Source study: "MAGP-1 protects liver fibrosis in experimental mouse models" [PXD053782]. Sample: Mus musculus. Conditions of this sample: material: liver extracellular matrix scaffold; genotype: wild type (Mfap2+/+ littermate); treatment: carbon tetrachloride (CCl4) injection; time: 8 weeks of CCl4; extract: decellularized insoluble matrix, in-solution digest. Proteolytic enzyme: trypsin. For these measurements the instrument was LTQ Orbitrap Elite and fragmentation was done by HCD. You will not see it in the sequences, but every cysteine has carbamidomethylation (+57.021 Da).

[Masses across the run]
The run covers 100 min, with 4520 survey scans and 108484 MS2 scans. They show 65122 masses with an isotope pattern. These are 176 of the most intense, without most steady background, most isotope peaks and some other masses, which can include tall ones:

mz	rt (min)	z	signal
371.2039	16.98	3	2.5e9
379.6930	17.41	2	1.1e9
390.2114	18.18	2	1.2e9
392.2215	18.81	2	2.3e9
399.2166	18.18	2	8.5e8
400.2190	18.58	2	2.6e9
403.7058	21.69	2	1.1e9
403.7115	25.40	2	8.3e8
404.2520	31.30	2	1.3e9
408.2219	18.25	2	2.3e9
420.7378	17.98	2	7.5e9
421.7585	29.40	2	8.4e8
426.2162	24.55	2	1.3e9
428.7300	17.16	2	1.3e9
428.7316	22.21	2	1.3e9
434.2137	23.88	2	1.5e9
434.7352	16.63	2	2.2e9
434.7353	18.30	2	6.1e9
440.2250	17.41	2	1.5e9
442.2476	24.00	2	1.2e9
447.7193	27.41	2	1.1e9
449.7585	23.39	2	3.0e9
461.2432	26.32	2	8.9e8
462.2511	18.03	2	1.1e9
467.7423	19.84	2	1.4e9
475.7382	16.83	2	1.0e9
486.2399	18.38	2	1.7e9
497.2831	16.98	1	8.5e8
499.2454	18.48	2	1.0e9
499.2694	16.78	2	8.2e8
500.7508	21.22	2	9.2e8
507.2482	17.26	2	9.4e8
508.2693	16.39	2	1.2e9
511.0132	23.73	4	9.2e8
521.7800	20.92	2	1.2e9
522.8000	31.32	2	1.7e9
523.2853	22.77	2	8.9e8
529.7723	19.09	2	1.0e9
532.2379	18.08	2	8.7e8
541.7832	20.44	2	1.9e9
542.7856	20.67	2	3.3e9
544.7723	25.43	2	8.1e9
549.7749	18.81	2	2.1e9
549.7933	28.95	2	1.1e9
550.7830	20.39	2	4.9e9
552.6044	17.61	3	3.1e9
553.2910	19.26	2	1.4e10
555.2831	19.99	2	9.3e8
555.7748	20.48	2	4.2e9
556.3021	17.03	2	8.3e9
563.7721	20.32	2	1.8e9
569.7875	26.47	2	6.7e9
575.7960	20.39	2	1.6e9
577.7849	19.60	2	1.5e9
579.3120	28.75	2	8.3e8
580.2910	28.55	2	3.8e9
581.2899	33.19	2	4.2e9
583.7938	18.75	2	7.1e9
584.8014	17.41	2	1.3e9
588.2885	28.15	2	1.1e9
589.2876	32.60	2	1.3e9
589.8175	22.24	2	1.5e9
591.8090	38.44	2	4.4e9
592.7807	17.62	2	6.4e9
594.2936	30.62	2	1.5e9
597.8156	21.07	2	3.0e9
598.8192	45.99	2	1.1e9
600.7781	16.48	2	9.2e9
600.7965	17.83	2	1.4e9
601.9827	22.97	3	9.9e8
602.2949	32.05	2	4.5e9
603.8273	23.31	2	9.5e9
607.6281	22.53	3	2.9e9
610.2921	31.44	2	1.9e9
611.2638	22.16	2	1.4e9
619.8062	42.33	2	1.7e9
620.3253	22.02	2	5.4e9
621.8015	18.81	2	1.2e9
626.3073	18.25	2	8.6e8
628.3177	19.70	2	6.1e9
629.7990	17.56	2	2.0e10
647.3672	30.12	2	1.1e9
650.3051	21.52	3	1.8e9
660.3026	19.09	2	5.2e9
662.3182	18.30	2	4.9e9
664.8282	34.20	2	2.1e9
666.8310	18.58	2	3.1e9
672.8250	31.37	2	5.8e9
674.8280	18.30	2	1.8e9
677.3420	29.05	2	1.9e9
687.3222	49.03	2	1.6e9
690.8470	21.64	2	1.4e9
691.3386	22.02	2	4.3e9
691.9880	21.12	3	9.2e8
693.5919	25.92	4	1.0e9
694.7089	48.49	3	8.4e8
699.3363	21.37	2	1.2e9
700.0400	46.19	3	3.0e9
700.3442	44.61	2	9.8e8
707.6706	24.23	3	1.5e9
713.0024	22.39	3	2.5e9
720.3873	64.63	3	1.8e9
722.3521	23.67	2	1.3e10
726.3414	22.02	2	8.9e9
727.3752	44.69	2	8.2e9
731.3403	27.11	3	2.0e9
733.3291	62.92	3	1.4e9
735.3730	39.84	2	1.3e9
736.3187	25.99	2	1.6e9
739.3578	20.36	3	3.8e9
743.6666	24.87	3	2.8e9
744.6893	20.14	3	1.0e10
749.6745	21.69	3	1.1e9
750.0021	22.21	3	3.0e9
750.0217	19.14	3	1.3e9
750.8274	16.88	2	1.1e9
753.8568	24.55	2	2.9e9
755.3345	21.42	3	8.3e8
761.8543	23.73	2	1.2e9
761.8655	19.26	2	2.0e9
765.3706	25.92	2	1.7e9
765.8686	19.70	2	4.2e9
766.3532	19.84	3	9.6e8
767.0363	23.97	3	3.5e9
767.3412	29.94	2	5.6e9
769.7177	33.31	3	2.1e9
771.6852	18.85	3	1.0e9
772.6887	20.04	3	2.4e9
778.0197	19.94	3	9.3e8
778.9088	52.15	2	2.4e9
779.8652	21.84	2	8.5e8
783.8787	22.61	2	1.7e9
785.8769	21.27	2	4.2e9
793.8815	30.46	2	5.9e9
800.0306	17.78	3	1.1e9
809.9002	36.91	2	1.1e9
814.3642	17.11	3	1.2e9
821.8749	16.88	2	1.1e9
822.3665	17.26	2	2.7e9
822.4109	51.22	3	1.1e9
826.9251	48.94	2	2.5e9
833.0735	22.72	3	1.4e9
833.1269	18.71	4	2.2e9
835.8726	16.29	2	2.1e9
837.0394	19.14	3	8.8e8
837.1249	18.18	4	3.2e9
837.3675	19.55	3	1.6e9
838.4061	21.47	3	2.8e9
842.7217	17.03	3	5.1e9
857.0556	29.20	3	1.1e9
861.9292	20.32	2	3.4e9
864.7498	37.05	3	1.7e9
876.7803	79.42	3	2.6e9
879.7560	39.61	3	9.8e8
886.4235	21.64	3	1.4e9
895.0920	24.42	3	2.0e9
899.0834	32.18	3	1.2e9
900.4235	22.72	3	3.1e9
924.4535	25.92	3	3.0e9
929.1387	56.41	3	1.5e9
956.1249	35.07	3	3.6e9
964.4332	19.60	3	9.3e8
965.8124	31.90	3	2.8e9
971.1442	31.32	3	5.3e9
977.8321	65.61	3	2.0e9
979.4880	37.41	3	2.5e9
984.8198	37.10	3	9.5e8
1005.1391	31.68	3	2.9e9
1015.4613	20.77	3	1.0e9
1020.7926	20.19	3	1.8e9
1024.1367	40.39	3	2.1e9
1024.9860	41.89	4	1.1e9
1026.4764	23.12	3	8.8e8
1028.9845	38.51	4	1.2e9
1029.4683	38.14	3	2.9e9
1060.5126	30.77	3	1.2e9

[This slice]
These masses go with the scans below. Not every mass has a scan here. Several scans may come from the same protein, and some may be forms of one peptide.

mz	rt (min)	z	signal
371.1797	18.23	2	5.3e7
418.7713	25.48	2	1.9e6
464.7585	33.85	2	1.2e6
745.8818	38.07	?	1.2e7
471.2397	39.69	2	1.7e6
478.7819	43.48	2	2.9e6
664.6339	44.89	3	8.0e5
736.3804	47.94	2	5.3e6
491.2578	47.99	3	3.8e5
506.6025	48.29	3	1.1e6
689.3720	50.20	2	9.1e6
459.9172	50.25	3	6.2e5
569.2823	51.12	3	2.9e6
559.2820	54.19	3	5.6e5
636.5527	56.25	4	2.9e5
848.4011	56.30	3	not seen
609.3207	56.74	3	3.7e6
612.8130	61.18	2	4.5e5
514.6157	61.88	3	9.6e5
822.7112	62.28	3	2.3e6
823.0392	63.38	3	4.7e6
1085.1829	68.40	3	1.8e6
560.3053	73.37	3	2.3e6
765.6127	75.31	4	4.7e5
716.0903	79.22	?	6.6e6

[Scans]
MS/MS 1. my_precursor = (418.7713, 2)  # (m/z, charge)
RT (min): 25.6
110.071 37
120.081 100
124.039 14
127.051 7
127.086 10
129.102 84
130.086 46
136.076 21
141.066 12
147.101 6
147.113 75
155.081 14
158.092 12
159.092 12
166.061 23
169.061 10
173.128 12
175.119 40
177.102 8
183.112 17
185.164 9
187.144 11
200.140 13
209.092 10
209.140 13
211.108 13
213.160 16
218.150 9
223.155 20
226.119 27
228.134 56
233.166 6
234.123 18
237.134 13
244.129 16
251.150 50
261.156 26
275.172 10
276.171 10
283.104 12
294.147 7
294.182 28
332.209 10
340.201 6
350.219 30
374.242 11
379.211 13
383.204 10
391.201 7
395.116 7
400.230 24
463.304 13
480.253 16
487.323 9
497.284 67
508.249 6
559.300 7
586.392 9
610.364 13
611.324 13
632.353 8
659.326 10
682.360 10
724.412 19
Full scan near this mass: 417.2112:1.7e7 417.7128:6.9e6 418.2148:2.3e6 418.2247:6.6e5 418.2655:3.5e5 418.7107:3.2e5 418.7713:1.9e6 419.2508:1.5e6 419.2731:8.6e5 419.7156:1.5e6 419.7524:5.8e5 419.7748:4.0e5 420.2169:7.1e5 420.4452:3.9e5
Ion assignments: 147.113 = y1 +K; 261.156 = y2 +N; 374.242 = y3 +L; 487.323 = y4 +L; 586.392 = y5 +V; 251.150 = b2 +LH; 350.219 = b3 +V; 463.304 = b4 +L; 129.102 = y1-H2O; 130.086 = y1-NH3; 244.129 = y2-NH3; 332.209 = b3-H2O; 223.155 = a2; 110.071 = immonium H
What it could be: {"LHVLLNK": 0.98}
Source protein: E3 ubiquitin-protein ligase RNF213 (Rnf213, E9Q555)

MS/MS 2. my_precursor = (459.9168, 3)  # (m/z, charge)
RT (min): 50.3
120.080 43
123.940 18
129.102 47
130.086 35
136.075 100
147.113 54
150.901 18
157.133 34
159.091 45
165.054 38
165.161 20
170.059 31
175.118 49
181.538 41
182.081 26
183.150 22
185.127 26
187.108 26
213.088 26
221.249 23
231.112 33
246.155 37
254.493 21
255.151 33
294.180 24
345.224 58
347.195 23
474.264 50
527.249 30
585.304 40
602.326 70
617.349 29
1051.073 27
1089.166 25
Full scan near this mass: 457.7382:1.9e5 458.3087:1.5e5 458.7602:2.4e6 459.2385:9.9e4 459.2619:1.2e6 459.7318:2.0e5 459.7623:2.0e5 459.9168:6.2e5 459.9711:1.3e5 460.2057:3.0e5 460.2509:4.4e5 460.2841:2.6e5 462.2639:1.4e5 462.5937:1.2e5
Ion assignments: 175.118 = y1 +R; 246.155 = y2 +A; 345.224 = y3 +V; 474.264 = y4 +E; 602.326 = y5 +Q; 185.127 = b2 +IA; 585.304 = y5-NH3; 157.133 = a2; 136.075 = immonium Y
What it could be: {"IASVEYLQEVAR": 0.99}
Source protein: E3 ubiquitin-protein ligase RNF213 (Rnf213, E9Q555)

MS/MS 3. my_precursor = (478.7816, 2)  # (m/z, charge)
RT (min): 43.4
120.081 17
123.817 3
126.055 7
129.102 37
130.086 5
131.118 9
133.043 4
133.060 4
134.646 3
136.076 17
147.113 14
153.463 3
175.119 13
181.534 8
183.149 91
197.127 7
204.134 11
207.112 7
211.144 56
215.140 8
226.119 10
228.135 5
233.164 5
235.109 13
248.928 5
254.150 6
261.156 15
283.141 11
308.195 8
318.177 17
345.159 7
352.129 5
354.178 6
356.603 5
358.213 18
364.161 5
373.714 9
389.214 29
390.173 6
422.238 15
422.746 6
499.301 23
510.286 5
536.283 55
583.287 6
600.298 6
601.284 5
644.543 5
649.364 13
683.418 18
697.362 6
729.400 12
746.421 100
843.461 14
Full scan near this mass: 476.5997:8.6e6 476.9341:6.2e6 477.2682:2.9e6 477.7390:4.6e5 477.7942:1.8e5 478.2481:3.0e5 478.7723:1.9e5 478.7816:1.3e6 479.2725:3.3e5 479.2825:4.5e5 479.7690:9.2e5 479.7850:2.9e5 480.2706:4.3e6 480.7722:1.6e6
Ion assignments: 147.113 = y1 +K; 261.156 = y2 +N; 318.177 = y3 +G; 389.214 = y4 +A; 536.283 = y5 +F; 649.364 = y6 +I; 746.421 = y7 +P; 373.714 = y7++; 843.461 = y8 +P; 422.238 = y8++; 211.144 = b2 +LP; 308.195 = b3 +P; 129.102 = y1-H2O; 130.086 = y1-NH3; 729.400 = y7-NH3; 183.149 = a2; 358.213 = internal PIF; 120.081 = immonium F
What it could be: {"LPPIFAGNK": 0.99}
Source protein: Epidermal growth factor receptor kinase substrate 8-like protein 2 (Eps8l2, Q99K30)

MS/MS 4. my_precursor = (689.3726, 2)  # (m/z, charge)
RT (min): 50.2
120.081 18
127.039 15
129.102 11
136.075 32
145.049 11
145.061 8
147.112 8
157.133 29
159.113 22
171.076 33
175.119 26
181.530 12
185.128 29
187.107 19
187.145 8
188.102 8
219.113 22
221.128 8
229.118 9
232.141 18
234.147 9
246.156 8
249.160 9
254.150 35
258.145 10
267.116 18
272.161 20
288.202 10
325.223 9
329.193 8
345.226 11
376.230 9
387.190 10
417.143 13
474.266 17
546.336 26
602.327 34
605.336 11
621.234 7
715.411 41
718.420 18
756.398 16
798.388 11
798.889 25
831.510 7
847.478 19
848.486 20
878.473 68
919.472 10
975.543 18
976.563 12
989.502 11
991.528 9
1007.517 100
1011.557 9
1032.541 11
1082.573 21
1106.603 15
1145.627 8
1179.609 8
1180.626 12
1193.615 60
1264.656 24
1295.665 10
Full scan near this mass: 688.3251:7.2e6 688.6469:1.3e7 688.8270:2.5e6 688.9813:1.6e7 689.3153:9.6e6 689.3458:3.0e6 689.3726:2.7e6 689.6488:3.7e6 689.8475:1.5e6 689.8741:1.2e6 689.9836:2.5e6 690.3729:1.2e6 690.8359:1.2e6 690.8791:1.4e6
Same neutral mass as scan 2, in a different charge state and at about the same time. The peaks in common include that scan's b2, y1, y2, y3, y4 and y5.
Ion assignments: 175.119 = y1 +R; 246.156 = y2 +A; 345.226 = y3 +V; 474.266 = y4 +E; 602.327 = y5 +Q; 715.411 = y6 +L; 878.473 = y7 +Y; 1007.517 = y8 +E; 1193.615 = y10 +SV; 1264.656 = y11 +A; 185.128 = b2 +IA; 272.161 = b3 +S; 989.502 = y8-H2O; 254.150 = b3-H2O; 157.133 = a2; 159.113 = internal SV-CO; 187.107 = internal SV; 229.118 = internal VE; 258.145 = internal ASV; 387.190 = internal ASVE; 136.075 = immonium Y
What it could be: {"IASVEYLQEVAR": 0.99}
Source protein: E3 ubiquitin-protein ligase RNF213 (Rnf213, E9Q555)

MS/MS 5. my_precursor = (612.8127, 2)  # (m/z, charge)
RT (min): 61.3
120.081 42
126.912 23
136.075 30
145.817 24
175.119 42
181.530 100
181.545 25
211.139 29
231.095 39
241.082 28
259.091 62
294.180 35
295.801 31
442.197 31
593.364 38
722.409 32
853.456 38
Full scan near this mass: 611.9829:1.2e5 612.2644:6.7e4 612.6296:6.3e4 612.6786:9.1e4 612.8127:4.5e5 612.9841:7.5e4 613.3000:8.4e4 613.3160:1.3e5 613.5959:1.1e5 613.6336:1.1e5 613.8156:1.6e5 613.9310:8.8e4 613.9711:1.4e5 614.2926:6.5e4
Ion assignments: 294.180 = y2 +FK; 593.364 = y5 +SVL; 722.409 = y6 +E; 259.091 = b2 +EE; 241.082 = b2-H2O; 231.095 = a2; 120.081 = immonium F
What it could be: {"EEIMESVLFK": 0.99}
Source protein: Ataxin-2 (Atxn2, O70305)

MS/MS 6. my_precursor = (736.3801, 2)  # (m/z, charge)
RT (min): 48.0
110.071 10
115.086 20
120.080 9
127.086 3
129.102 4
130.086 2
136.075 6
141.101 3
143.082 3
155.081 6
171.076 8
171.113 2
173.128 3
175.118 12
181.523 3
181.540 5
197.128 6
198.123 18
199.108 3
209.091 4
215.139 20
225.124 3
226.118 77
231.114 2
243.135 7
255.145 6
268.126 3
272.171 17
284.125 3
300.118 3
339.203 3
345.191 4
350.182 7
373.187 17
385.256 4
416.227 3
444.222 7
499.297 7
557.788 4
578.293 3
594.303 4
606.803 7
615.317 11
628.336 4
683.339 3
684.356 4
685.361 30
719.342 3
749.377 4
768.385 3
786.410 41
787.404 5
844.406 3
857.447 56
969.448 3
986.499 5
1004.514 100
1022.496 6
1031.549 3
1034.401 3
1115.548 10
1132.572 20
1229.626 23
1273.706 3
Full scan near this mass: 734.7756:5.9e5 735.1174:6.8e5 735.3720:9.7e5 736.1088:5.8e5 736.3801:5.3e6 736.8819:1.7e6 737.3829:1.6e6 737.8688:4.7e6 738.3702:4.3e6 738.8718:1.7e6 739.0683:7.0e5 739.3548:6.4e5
Ion assignments: 175.118 = y1 +R; 272.171 = y2 +P; 385.256 = y3 +L; 499.297 = y4 +N; 628.336 = y5 +E; 685.361 = y6 +G; 786.410 = y7 +T; 857.447 = y8 +A; 1004.514 = y9 +F; 1132.572 = y10 +Q; 1229.626 = y11 +P; 243.135 = b2 +EL; 615.317 = b5 +PQF; 787.404 = b7 +AT; 255.145 = y2-NH3; 986.499 = y9-H2O; 1115.548 = y10-NH3; 557.788 = y10-H2O++; 606.803 = y11-NH3++; 225.124 = b2-H2O; 215.139 = a2; 198.123 = internal PQ-CO; 226.118 = internal PQ; 339.203 = internal LPQ; 373.187 = internal PQF; 444.222 = internal PQFA; 120.080 = immonium F
What it could be: {"ELPQFATGENLPR": 0.99}
Source protein: Apoptosis inhibitor 5 (Api5, O35841)

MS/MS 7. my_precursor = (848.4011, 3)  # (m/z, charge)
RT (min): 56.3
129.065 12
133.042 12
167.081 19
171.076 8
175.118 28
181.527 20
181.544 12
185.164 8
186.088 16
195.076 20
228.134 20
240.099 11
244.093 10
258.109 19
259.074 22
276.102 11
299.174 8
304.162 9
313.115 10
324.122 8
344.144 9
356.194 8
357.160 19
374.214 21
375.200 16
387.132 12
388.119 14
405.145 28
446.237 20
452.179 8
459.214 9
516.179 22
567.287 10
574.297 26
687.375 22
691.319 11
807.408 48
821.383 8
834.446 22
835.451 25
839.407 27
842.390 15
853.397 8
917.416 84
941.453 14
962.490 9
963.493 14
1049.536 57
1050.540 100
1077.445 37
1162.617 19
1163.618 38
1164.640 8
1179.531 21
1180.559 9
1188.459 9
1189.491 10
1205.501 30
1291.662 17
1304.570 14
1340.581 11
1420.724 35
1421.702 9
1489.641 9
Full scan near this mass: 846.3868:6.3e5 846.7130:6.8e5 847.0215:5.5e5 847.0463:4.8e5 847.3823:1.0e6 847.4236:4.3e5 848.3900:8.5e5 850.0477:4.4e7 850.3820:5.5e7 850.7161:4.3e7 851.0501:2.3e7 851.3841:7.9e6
Ion assignments: 175.118 = y1 +R; 374.214 = y3 +QA; 691.319 = y6 +MAD; 917.416 = y8 +PE; 459.214 = y8++; 1077.445 = y9 +C; 1205.501 = y10 +Q; 1304.570 = y11 +V; 1489.641 = y13 +GQ; 228.134 = b2 +VQ; 356.194 = b3 +Q; 842.390 = b7; 941.453 = b8 +V; 299.174 = internal IGQ; 344.144 = internal DEV; 387.132 = internal CPE; 133.042 = immonium C(cam)
What it could be: {"VQQEIDEVIGQVQCPEMADQAR": 0.99}
Source protein: Cytochrome P450 (Cyp2d22, Q9JKY7)
Apparently also in the isolation window: QM(+15.99)EQISQFLQAAER [z=2] - 276.102 = b2; 304.162 = y2; 375.200 = y3; 405.145 = b3; 446.237 = y4; 574.297 = y5; 687.375 = y6; 834.446 = y7; 1049.536 = y9; 1162.617 = y10

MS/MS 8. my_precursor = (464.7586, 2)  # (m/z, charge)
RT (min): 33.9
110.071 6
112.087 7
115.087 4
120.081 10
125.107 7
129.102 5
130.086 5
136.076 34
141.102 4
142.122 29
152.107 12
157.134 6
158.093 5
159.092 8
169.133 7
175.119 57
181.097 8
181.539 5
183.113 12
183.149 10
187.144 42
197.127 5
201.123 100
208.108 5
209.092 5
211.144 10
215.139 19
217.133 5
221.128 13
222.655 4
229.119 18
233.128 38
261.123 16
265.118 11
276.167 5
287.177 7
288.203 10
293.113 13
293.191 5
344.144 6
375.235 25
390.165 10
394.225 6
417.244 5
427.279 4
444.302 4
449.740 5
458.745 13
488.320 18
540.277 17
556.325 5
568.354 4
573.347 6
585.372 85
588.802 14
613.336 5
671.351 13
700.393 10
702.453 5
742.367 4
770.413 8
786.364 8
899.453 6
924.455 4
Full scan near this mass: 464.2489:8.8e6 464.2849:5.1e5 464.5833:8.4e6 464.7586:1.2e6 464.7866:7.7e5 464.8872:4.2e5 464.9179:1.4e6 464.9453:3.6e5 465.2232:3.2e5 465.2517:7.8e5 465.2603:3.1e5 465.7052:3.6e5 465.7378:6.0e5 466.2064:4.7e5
Ion assignments: 175.119 = y1 +R; 276.167 = y2 +T; 375.235 = y3 +V; 488.320 = y4 +I; 585.372 = y5 +P; 293.191 = y5++; 700.393 = y6 +D; 229.119 = b2 +DL; 344.144 = b3 +D; 158.093 = y1-NH3; 201.123 = a2; 112.087 = immonium R-NH3
What it could be: {"DLDPIVTR": 0.99}
Source protein: Laminin subunit alpha-1 (Lama1, P19137)

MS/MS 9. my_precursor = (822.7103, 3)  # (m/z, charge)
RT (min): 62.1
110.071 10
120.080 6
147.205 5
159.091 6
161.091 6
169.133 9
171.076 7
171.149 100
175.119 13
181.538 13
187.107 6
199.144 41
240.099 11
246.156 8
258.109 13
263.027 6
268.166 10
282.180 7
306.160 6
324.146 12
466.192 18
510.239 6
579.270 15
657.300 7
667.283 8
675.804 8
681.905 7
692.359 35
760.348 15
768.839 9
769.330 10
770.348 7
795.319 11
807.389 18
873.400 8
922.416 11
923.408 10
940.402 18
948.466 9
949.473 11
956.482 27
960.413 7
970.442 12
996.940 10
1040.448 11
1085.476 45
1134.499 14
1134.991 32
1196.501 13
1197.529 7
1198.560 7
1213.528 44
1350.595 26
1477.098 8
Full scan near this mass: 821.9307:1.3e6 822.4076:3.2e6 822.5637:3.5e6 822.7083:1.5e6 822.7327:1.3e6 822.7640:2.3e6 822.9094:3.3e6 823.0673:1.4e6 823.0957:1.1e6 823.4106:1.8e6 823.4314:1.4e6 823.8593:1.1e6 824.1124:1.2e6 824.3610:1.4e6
Ion assignments: 175.119 = y1 +R; 306.160 = y2 +M; 466.192 = y3 +C; 579.270 = y4 +I; 692.359 = y5 +I; 807.389 = y6 +D; 922.416 = y7 +D; 1085.476 = y8 +Y; 1213.528 = y9 +Q; 1350.595 = y10 +H; 675.804 = y10++; 768.839 = y11++ +W; 940.402 = y15++; 996.940 = y16++ +L; 1040.448 = y17++ +S; 1134.499 = y19++ +ST; 199.144 = b2 +VV; 1196.501 = y9-NH3; 667.283 = y10-NH3++; 268.166 = b3-H2O; 171.149 = a2; 187.107 = internal VS; 324.146 = internal WH; 110.071 = immonium H; 159.091 = immonium W; 1134.991 = y19++ iso1
What it could be: {"VVSTSLGNGDWHQYDDIICMR": 0.99}
Source protein: E3 ubiquitin-protein ligase RNF213 (Rnf213, E9Q555)

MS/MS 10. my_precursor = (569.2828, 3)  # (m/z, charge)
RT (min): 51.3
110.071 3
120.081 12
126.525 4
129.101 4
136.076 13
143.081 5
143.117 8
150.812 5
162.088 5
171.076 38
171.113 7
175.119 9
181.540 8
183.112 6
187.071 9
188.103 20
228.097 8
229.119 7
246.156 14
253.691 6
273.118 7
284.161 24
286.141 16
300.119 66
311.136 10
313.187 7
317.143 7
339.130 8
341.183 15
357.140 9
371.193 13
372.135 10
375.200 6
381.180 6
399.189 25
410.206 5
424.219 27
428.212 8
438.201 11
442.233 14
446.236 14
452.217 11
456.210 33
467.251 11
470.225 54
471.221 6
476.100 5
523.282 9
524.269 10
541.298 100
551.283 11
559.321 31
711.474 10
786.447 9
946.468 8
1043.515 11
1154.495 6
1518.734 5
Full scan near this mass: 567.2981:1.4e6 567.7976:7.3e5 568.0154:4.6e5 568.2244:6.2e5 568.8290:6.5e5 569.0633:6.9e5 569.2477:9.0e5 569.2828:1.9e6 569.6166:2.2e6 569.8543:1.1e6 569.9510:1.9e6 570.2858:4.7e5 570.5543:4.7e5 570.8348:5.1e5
Ion assignments: 175.119 = y1 +R; 246.156 = y2 +A; 375.200 = y3 +E; 188.103 = y3++; 446.236 = y4 +A; 559.321 = y5 +L; 786.447 = y7 +NI; 273.118 = b3 +SGQ; 136.076 = immonium Y
What it could be: {"SGQAGYVPCNILAEAR": 0.99}
Source protein: Epidermal growth factor receptor kinase substrate 8-like protein 2 (Eps8l2, Q99K30)

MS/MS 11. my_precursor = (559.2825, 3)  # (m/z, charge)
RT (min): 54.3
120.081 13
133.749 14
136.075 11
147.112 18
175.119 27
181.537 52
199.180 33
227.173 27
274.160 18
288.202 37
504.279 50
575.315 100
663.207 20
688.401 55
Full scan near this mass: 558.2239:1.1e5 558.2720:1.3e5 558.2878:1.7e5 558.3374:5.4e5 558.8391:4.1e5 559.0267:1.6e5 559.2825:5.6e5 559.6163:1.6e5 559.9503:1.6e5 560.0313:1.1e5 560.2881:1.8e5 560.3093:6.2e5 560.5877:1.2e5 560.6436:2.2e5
Ion assignments: 175.119 = y1 +R; 288.202 = y2 +L; 504.279 = y4 +SE; 575.315 = y5 +A; 688.401 = y6 +L; 227.173 = b2 +LL; 199.180 = a2
What it could be: {"LLTGNDCDVLASELR": 0.90}
Source protein: E3 ubiquitin-protein ligase RNF213 (Rnf213, E9Q555)

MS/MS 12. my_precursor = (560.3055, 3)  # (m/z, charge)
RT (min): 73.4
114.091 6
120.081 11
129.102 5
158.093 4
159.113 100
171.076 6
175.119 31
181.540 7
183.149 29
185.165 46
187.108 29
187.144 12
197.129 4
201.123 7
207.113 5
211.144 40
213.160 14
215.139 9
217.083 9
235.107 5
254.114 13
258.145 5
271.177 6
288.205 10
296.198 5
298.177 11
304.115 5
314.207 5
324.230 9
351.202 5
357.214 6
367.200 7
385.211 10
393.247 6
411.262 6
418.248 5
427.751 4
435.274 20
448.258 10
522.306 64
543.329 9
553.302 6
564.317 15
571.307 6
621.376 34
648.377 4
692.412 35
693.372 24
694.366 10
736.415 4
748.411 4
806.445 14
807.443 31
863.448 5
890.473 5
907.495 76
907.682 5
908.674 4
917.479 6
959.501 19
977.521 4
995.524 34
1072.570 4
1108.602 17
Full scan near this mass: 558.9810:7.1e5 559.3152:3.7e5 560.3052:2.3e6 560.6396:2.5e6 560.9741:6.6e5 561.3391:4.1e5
Ion assignments: 175.119 = y1 +R; 288.205 = y2 +L; 435.274 = y3 +F; 522.306 = y4 +S; 621.376 = y5 +V; 692.412 = y6 +A; 807.443 = y7 +D; 995.524 = y9 +ST; 1108.602 = y10 +L; 187.108 = b2 +SV; 571.307 = b6; 158.093 = y1-NH3; 271.177 = y2-NH3; 418.248 = y3-NH3; 890.473 = y8-H2O; 977.521 = y9-H2O; 553.302 = b6-H2O; 159.113 = a2; 183.149 = internal PL-CO; 201.123 = internal LS; 207.113 = internal SF-CO; 211.144 = internal PL; 217.083 = internal TD; 235.107 = internal SF; 258.145 = internal AVS; 298.177 = internal SPL; 304.115 = internal STD; 324.230 = internal PLL; 385.211 = internal SSPL; 411.262 = internal SPLL; 120.081 = immonium F
What it could be: {"SVSSPLLSTDAVSFLR": 0.99}
Source protein: Epidermal growth factor receptor kinase substrate 8-like protein 2 (Eps8l2, Q99K30)
Apparently also in the isolation window: LVTLEEFLR [z=2] - 213.160 = b2; 314.207 = b3; 564.317 = y4; 806.445 = y6; 907.495 = y7

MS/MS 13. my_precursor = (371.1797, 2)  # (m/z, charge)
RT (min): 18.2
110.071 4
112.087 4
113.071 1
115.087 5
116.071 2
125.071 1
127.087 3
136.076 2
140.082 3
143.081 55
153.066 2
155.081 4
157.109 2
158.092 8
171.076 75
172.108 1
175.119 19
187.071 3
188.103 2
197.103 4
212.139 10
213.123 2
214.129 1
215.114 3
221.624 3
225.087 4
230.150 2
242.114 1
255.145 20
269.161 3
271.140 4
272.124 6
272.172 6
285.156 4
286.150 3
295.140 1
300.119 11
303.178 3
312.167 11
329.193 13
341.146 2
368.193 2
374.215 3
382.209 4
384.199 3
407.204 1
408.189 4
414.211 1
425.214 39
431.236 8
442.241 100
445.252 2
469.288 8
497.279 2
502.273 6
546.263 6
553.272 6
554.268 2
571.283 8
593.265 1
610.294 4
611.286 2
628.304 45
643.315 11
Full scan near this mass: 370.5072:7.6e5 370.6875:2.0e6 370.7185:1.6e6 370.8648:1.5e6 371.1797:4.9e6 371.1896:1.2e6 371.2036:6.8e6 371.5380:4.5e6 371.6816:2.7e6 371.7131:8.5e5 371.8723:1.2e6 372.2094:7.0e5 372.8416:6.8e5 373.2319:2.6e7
Ion assignments: 175.119 = y1 +R; 272.172 = y2 +P; 329.193 = y3 +G; 187.071 = b2 +EG; 157.109 = y1-H2O; 158.092 = y1-NH3; 255.145 = y2-NH3; 312.167 = y3-NH3; 112.087 = immonium R-NH3
What it could be: {"EGEPGPR": 0.80}
Source protein: Collagen alpha-2(IX) chain (Col9a2, Q07643), if the peptide is right

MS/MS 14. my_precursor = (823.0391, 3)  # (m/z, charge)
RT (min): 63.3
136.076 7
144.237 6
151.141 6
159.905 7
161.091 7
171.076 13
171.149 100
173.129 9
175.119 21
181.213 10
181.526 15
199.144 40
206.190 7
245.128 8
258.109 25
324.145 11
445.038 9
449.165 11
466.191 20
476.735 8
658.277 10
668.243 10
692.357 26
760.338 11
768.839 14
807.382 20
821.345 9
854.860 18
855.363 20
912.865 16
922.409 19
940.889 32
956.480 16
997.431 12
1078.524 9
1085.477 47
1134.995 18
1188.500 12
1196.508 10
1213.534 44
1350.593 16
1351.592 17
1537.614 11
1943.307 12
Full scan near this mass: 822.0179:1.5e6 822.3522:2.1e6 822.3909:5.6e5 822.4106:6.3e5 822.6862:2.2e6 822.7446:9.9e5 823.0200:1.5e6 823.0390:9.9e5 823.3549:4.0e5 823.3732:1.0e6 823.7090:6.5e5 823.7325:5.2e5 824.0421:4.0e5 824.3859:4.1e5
Relative to scan 9, this peptide measures about 0.99 Da heavier. Shared peaks include that scan's y3, y5, y6, y7, y8, y9, y10 and y11++. Moved by the same mass, divided by the ion's charge: scan 9's y15++ to 940.889, y16++ to 997.431, y19++ to 1134.995.
Ion assignments: 175.119 = y1 +R; 466.191 = y3 +CM; 692.357 = y5 +II; 807.382 = y6 +D; 922.409 = y7 +D; 1085.477 = y8 +Y; 1213.534 = y9 +Q; 1350.593 = y10 +H; 768.839 = y11++ +W; 854.860 = y13++ +GD; 940.889 = y15++ +GN(+0.98); 997.431 = y16++ +L; 1134.995 = y19++ +STS; 199.144 = b2 +VV; 449.165 = y3-NH3; 1196.508 = y9-NH3; 171.149 = a2; 324.145 = internal WH; 136.076 = immonium Y; 855.363 = y13++ iso1; 1351.592 = y10 iso1
What it could be: {"VVSTSLGN(+0.98)GDWHQYDDIICMR": 0.95}
Source protein: E3 ubiquitin-protein ligase RNF213 (Rnf213, E9Q555)

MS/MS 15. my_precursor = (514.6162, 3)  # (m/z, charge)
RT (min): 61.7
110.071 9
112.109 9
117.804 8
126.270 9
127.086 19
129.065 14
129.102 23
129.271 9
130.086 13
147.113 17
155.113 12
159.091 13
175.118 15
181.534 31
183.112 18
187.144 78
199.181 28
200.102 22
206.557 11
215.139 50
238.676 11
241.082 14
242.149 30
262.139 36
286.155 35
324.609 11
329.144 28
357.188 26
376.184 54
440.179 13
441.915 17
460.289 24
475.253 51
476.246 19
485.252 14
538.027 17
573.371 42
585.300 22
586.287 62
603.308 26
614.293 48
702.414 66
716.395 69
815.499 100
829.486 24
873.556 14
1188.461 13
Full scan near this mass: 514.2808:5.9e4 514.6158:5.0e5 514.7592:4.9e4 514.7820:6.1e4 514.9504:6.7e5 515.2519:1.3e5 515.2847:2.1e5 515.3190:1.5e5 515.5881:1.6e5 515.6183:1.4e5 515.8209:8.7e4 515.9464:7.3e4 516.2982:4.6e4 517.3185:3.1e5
Ion assignments: 147.113 = y1 +K; 262.139 = y2 +D; 376.184 = y3 +N; 475.253 = y4 +V; 603.308 = y5 +Q; 716.395 = y6 +L; 829.486 = y7 +L; 286.155 = b2 +VW; 357.188 = b3 +A; 485.252 = b4 +Q; 614.293 = b5 +E; 129.102 = y1-H2O; 130.086 = y1-NH3; 585.300 = y5-H2O; 586.287 = y5-NH3; 329.144 = internal AQE; 159.091 = immonium W
What it could be: {"VWAQEVLLQVNDK": 0.99}
Source protein: Epidermal growth factor receptor kinase substrate 8-like protein 2 (Eps8l2, Q99K30)
Apparently also in the isolation window: TLIEILATR [z=2] - 175.118 = y1; 215.139 = b2; 460.289 = y4; 573.371 = y5; 702.414 = y6; 815.499 = y7

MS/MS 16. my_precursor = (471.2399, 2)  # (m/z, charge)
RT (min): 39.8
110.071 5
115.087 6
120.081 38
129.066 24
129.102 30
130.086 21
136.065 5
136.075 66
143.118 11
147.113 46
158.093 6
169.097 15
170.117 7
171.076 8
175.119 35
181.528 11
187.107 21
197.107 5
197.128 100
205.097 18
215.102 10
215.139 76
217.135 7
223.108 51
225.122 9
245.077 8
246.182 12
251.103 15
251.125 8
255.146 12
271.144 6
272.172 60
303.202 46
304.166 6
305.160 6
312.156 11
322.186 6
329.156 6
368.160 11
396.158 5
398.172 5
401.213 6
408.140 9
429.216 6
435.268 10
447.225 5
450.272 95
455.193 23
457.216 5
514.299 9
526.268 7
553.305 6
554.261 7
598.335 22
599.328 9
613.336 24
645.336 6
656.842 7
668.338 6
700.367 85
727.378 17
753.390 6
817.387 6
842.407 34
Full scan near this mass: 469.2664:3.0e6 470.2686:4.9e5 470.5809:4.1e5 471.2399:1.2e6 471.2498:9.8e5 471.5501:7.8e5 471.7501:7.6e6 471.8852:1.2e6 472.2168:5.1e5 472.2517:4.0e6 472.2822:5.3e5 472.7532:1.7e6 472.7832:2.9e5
Ion assignments: 175.119 = y1 +R; 322.186 = y2 +F; 435.268 = y3 +L; 598.335 = y4 +Y; 727.378 = y5 +E; 842.407 = y6 +D; 215.102 = b2 +VD; 158.093 = y1-NH3; 305.160 = y2-NH3; 187.107 = a2; 408.140 = internal DEY; 120.081 = immonium F; 136.075 = immonium Y
What it could be: {"VDEYLFR": 0.99}
Source protein: E3 ubiquitin-protein ligase RNF213 (Rnf213, E9Q555)
Apparently also in the isolation window: EISYFGVK [z=2] - 147.113 = y1; 246.182 = y2; 303.202 = y3; 450.272 = y4; 613.336 = y5; 700.367 = y6

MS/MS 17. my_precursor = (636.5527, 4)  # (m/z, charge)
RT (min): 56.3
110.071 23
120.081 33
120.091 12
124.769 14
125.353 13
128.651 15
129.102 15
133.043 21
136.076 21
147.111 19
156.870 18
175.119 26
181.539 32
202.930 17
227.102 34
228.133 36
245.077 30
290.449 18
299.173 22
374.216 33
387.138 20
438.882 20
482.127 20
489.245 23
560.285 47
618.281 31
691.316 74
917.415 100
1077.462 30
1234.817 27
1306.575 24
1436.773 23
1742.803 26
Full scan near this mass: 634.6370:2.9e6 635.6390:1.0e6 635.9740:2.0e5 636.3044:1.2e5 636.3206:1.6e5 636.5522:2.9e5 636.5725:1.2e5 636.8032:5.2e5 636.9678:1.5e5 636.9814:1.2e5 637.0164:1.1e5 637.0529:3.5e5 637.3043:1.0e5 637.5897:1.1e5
Same neutral mass as scan 7, at another charge and at about the same time. Shared peaks include scan 7's b2, y1, y3, y6, y8 and y9.
Ion assignments: 175.119 = y1 +R; 374.216 = y3 +QA; 489.245 = y4 +D; 560.285 = y5 +A; 691.316 = y6 +M; 917.415 = y8 +PE; 1077.462 = y9 +C; 228.133 = b2 +VQ; 227.102 = internal PE; 245.077 = internal DE; 299.173 = internal IGQ; 133.043 = immonium C(cam)
What it could be: {"VQQEIDEVIGQVQCPEMADQAR": 0.90}
Source protein: Cytochrome P450 (Cyp2d22, Q9JKY7)

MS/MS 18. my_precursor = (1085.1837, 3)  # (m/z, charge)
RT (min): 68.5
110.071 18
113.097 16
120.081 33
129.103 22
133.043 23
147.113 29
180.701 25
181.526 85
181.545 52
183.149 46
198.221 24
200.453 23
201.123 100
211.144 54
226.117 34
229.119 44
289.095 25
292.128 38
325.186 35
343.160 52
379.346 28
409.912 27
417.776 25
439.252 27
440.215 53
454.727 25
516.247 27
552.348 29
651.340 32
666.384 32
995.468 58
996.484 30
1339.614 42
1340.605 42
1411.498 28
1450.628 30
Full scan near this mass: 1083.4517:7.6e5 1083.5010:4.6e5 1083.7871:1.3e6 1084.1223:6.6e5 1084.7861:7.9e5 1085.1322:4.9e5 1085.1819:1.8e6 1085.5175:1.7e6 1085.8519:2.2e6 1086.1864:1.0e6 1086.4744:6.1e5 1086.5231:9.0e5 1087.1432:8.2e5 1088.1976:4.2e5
Ion assignments: 147.113 = y1 +K; 651.340 = y5; 454.727 = y7++ +QE; 995.468 = y8 +S; 1339.614 = y12; 229.119 = b2 +DL; 343.160 = b3 +N; 440.215 = b4 +P; 666.384 = b6 +LI; 129.103 = y1-H2O; 1450.628 = y13-NH3; 201.123 = a2; 183.149 = internal PL-CO; 211.144 = internal PL; 289.095 = internal CQ; 292.128 = internal QY; 325.186 = internal LNP; 120.081 = immonium F; 133.043 = immonium C(cam)
What it could be: {"DLNPLILSNCQYQVQQGGETSQEFDLEK": 0.90}
Source protein: E3 ubiquitin-protein ligase RNF213 (Rnf213, E9Q555)

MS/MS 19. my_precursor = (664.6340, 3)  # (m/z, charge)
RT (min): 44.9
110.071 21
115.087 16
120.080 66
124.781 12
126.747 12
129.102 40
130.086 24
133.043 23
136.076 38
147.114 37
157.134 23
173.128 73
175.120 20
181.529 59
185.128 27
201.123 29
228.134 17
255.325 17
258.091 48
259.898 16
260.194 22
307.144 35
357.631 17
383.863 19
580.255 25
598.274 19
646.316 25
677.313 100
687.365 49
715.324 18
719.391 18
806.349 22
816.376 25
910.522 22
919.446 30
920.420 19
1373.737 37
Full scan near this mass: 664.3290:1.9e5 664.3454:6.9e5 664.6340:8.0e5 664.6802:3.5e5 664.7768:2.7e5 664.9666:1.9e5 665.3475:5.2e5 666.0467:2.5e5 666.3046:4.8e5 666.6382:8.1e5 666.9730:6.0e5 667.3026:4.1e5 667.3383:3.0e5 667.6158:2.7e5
Ion assignments: 147.114 = y1 +K; 307.144 = y2 +C; 580.255 = y4 +CL; 677.313 = y5 +P; 806.349 = y6 +E; 919.446 = y7 +I; 201.123 = b2 +TV; 816.376 = b8; 129.102 = y1-H2O; 130.086 = y1-NH3; 173.128 = a2; 133.043 = immonium C(cam)
What it could be: {"TVGSLNEDPCIEPCLCK": 0.99}
Source protein: Laminin subunit alpha-1 (Lama1, P19137)

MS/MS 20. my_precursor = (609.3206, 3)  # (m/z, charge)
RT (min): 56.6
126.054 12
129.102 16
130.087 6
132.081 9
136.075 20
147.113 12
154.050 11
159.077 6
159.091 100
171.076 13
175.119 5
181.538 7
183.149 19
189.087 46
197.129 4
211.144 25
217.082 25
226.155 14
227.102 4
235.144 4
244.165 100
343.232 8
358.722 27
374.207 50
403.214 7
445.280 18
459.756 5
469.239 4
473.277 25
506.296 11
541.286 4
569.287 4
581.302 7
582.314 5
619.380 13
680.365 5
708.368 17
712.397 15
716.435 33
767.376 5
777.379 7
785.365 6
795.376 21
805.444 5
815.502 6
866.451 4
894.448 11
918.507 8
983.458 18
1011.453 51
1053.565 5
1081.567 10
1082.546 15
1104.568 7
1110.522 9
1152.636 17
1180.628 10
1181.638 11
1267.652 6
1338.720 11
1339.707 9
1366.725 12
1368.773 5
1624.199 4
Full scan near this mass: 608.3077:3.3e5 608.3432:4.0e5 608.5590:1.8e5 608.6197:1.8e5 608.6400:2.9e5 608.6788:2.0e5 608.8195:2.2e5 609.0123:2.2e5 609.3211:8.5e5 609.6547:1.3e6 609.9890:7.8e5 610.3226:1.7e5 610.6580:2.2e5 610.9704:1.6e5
Ion assignments: 147.113 = y1 +K; 244.165 = y2 +P; 343.232 = y3 +V; 506.296 = y4 +Y; 619.380 = y5 +L; 716.435 = y6 +P; 358.722 = y6++; 815.502 = y7 +V; 712.397 = y12++; 805.444 = y13++ +W; 217.082 = b2 +SE; 1011.453 = b8; 1110.522 = b9 +V; 129.102 = y1-H2O; 130.087 = y1-NH3; 226.155 = y2-H2O; 1152.636 = y10-H2O; 189.087 = a2; 983.458 = a8; 183.149 = internal PL-CO; 197.129 = internal VP; 211.144 = internal PL; 227.102 = internal EP; 374.207 = internal PLY; 473.277 = internal VPLY; 569.287 = internal EWPR; 708.368 = internal PREPQ(+0.98)V; 136.075 = immonium Y; 159.091 = immonium W
What it could be: {"SEWPREPQ(+0.98)VPLYVPK": 0.98}
Source protein: Epidermal growth factor receptor kinase substrate 8-like protein 2 (Eps8l2, Q99K30)

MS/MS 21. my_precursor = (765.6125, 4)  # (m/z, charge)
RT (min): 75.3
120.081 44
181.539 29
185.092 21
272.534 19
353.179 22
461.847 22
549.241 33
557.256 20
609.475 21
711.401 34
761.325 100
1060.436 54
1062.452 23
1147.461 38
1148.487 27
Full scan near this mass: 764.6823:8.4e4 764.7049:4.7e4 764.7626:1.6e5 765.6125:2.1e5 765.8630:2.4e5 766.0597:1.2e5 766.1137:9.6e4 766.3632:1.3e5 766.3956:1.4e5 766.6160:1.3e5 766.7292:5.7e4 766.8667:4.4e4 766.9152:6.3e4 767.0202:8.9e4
Ion assignments: 549.241 = y4; 761.325 = y6 +PD; 1060.436 = y9 +PSD; 1147.461 = y10 +S; 711.401 = b6; 353.179 = b3-NH3; 185.092 = internal SP; 120.081 = immonium F
What it could be: {"QQLVELVAEQADLEQAFSPSDPDCVDR": 0.60}
Source protein: Apoptosis inhibitor 5 (Api5, O35841), if the peptide is right

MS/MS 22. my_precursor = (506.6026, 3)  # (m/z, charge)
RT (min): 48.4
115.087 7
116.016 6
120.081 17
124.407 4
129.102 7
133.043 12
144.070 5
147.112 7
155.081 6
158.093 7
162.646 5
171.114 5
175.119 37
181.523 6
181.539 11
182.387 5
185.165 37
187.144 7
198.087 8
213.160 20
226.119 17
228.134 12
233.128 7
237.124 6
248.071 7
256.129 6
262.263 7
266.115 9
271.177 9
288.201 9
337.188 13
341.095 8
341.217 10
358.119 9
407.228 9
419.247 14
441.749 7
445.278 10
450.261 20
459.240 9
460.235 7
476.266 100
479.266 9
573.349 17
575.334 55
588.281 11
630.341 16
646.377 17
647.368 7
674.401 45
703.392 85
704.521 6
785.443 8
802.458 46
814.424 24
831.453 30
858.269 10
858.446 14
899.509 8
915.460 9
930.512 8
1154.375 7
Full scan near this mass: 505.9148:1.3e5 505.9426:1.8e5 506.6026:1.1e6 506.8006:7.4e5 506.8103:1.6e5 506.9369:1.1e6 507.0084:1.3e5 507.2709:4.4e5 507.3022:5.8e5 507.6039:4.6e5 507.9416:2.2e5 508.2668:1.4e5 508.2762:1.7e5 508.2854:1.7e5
Ion assignments: 175.119 = y1 +R; 288.201 = y2 +L; 419.247 = y3 +M; 476.266 = y4 +G; 575.334 = y5 +V; 646.377 = y6 +A; 703.392 = y7 +G; 831.453 = y8 +Q; 930.512 = y9 +V; 213.160 = b2 +LV; 341.217 = b3 +Q; 588.281 = b5 +SC; 158.093 = y1-NH3; 271.177 = y2-NH3; 459.240 = y4-NH3; 814.424 = y8-NH3; 185.165 = a2; 171.114 = internal AV; 228.134 = internal VQ; 248.071 = internal SC; 133.043 = immonium C(cam)
What it could be: {"LVQSCVQGAVGMLR": 0.99}
Source protein: E3 ubiquitin-protein ligase RNF213 (Rnf213, E9Q555)

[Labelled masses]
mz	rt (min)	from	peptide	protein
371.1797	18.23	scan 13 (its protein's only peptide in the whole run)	EGEPGPR (uncertain)	Col9a2, if the peptide is right (rests on one peptide)
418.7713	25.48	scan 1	LHVLLNK	Rnf213
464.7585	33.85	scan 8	DLDPIVTR	Lama1
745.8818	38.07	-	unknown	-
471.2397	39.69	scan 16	VDEYLFR	Rnf213
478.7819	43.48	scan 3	LPPIFAGNK	Eps8l2
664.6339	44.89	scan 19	TVGSLNEDPCIEPCLCK	Lama1
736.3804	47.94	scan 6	ELPQFATGENLPR	Api5
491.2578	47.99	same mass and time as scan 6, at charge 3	ELPQFATGENLPR	Api5
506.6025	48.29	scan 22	LVQSCVQGAVGMLR	Rnf213
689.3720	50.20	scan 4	IASVEYLQEVAR	Rnf213
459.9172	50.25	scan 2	IASVEYLQEVAR	Rnf213
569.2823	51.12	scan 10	SGQAGYVPCNILAEAR	Eps8l2
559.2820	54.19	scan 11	LLTGNDCDVLASELR	Rnf213
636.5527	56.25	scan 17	VQQEIDEVIGQVQCPEMADQAR	Cyp2d22
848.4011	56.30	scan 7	VQQEIDEVIGQVQCPEMADQAR	Cyp2d22
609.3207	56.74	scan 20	SEWPREPQ(+0.98)VPLYVPK	Eps8l2
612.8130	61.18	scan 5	EEIMESVLFK	Atxn2
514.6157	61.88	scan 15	VWAQEVLLQVNDK	Eps8l2
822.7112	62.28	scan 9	VVSTSLGNGDWHQYDDIICMR	Rnf213
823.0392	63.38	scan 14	VVSTSLGN(+0.98)GDWHQYDDIICMR	Rnf213
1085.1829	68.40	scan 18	DLNPLILSNCQYQVQQGGETSQEFDLEK	Rnf213
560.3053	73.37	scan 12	SVSSPLLSTDAVSFLR	Eps8l2
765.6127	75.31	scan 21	QQLVELVAEQADLEQAFSPSDPDCVDR (uncertain)	Api5, if the peptide is right
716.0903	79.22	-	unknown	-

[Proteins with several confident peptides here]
- Scans 1, 2, 4, 9, 11, 14, 16, 18 and 22: 7 peptides of E3 ubiquitin-protein ligase RNF213 (Rnf213, E9Q555). These scans cover residues 454-474, 726-732, 3283-3297, 3480-3493, 3531-3537, 4169-4180 and 4871-4898 of its 5148 residues.
- Scans 3, 10, 12, 15 and 20: 5 peptides of Epidermal growth factor receptor kinase substrate 8-like protein 2 (Eps8l2, Q99K30). These scans cover residues 87-99, 369-384, 407-421, 538-553 and 578-586 of its 729 residues.
- Scans 8 and 19: 2 peptides of Laminin subunit alpha-1 (Lama1, P19137). These scans cover residues 255-262 and 465-481 of its 3083 residues.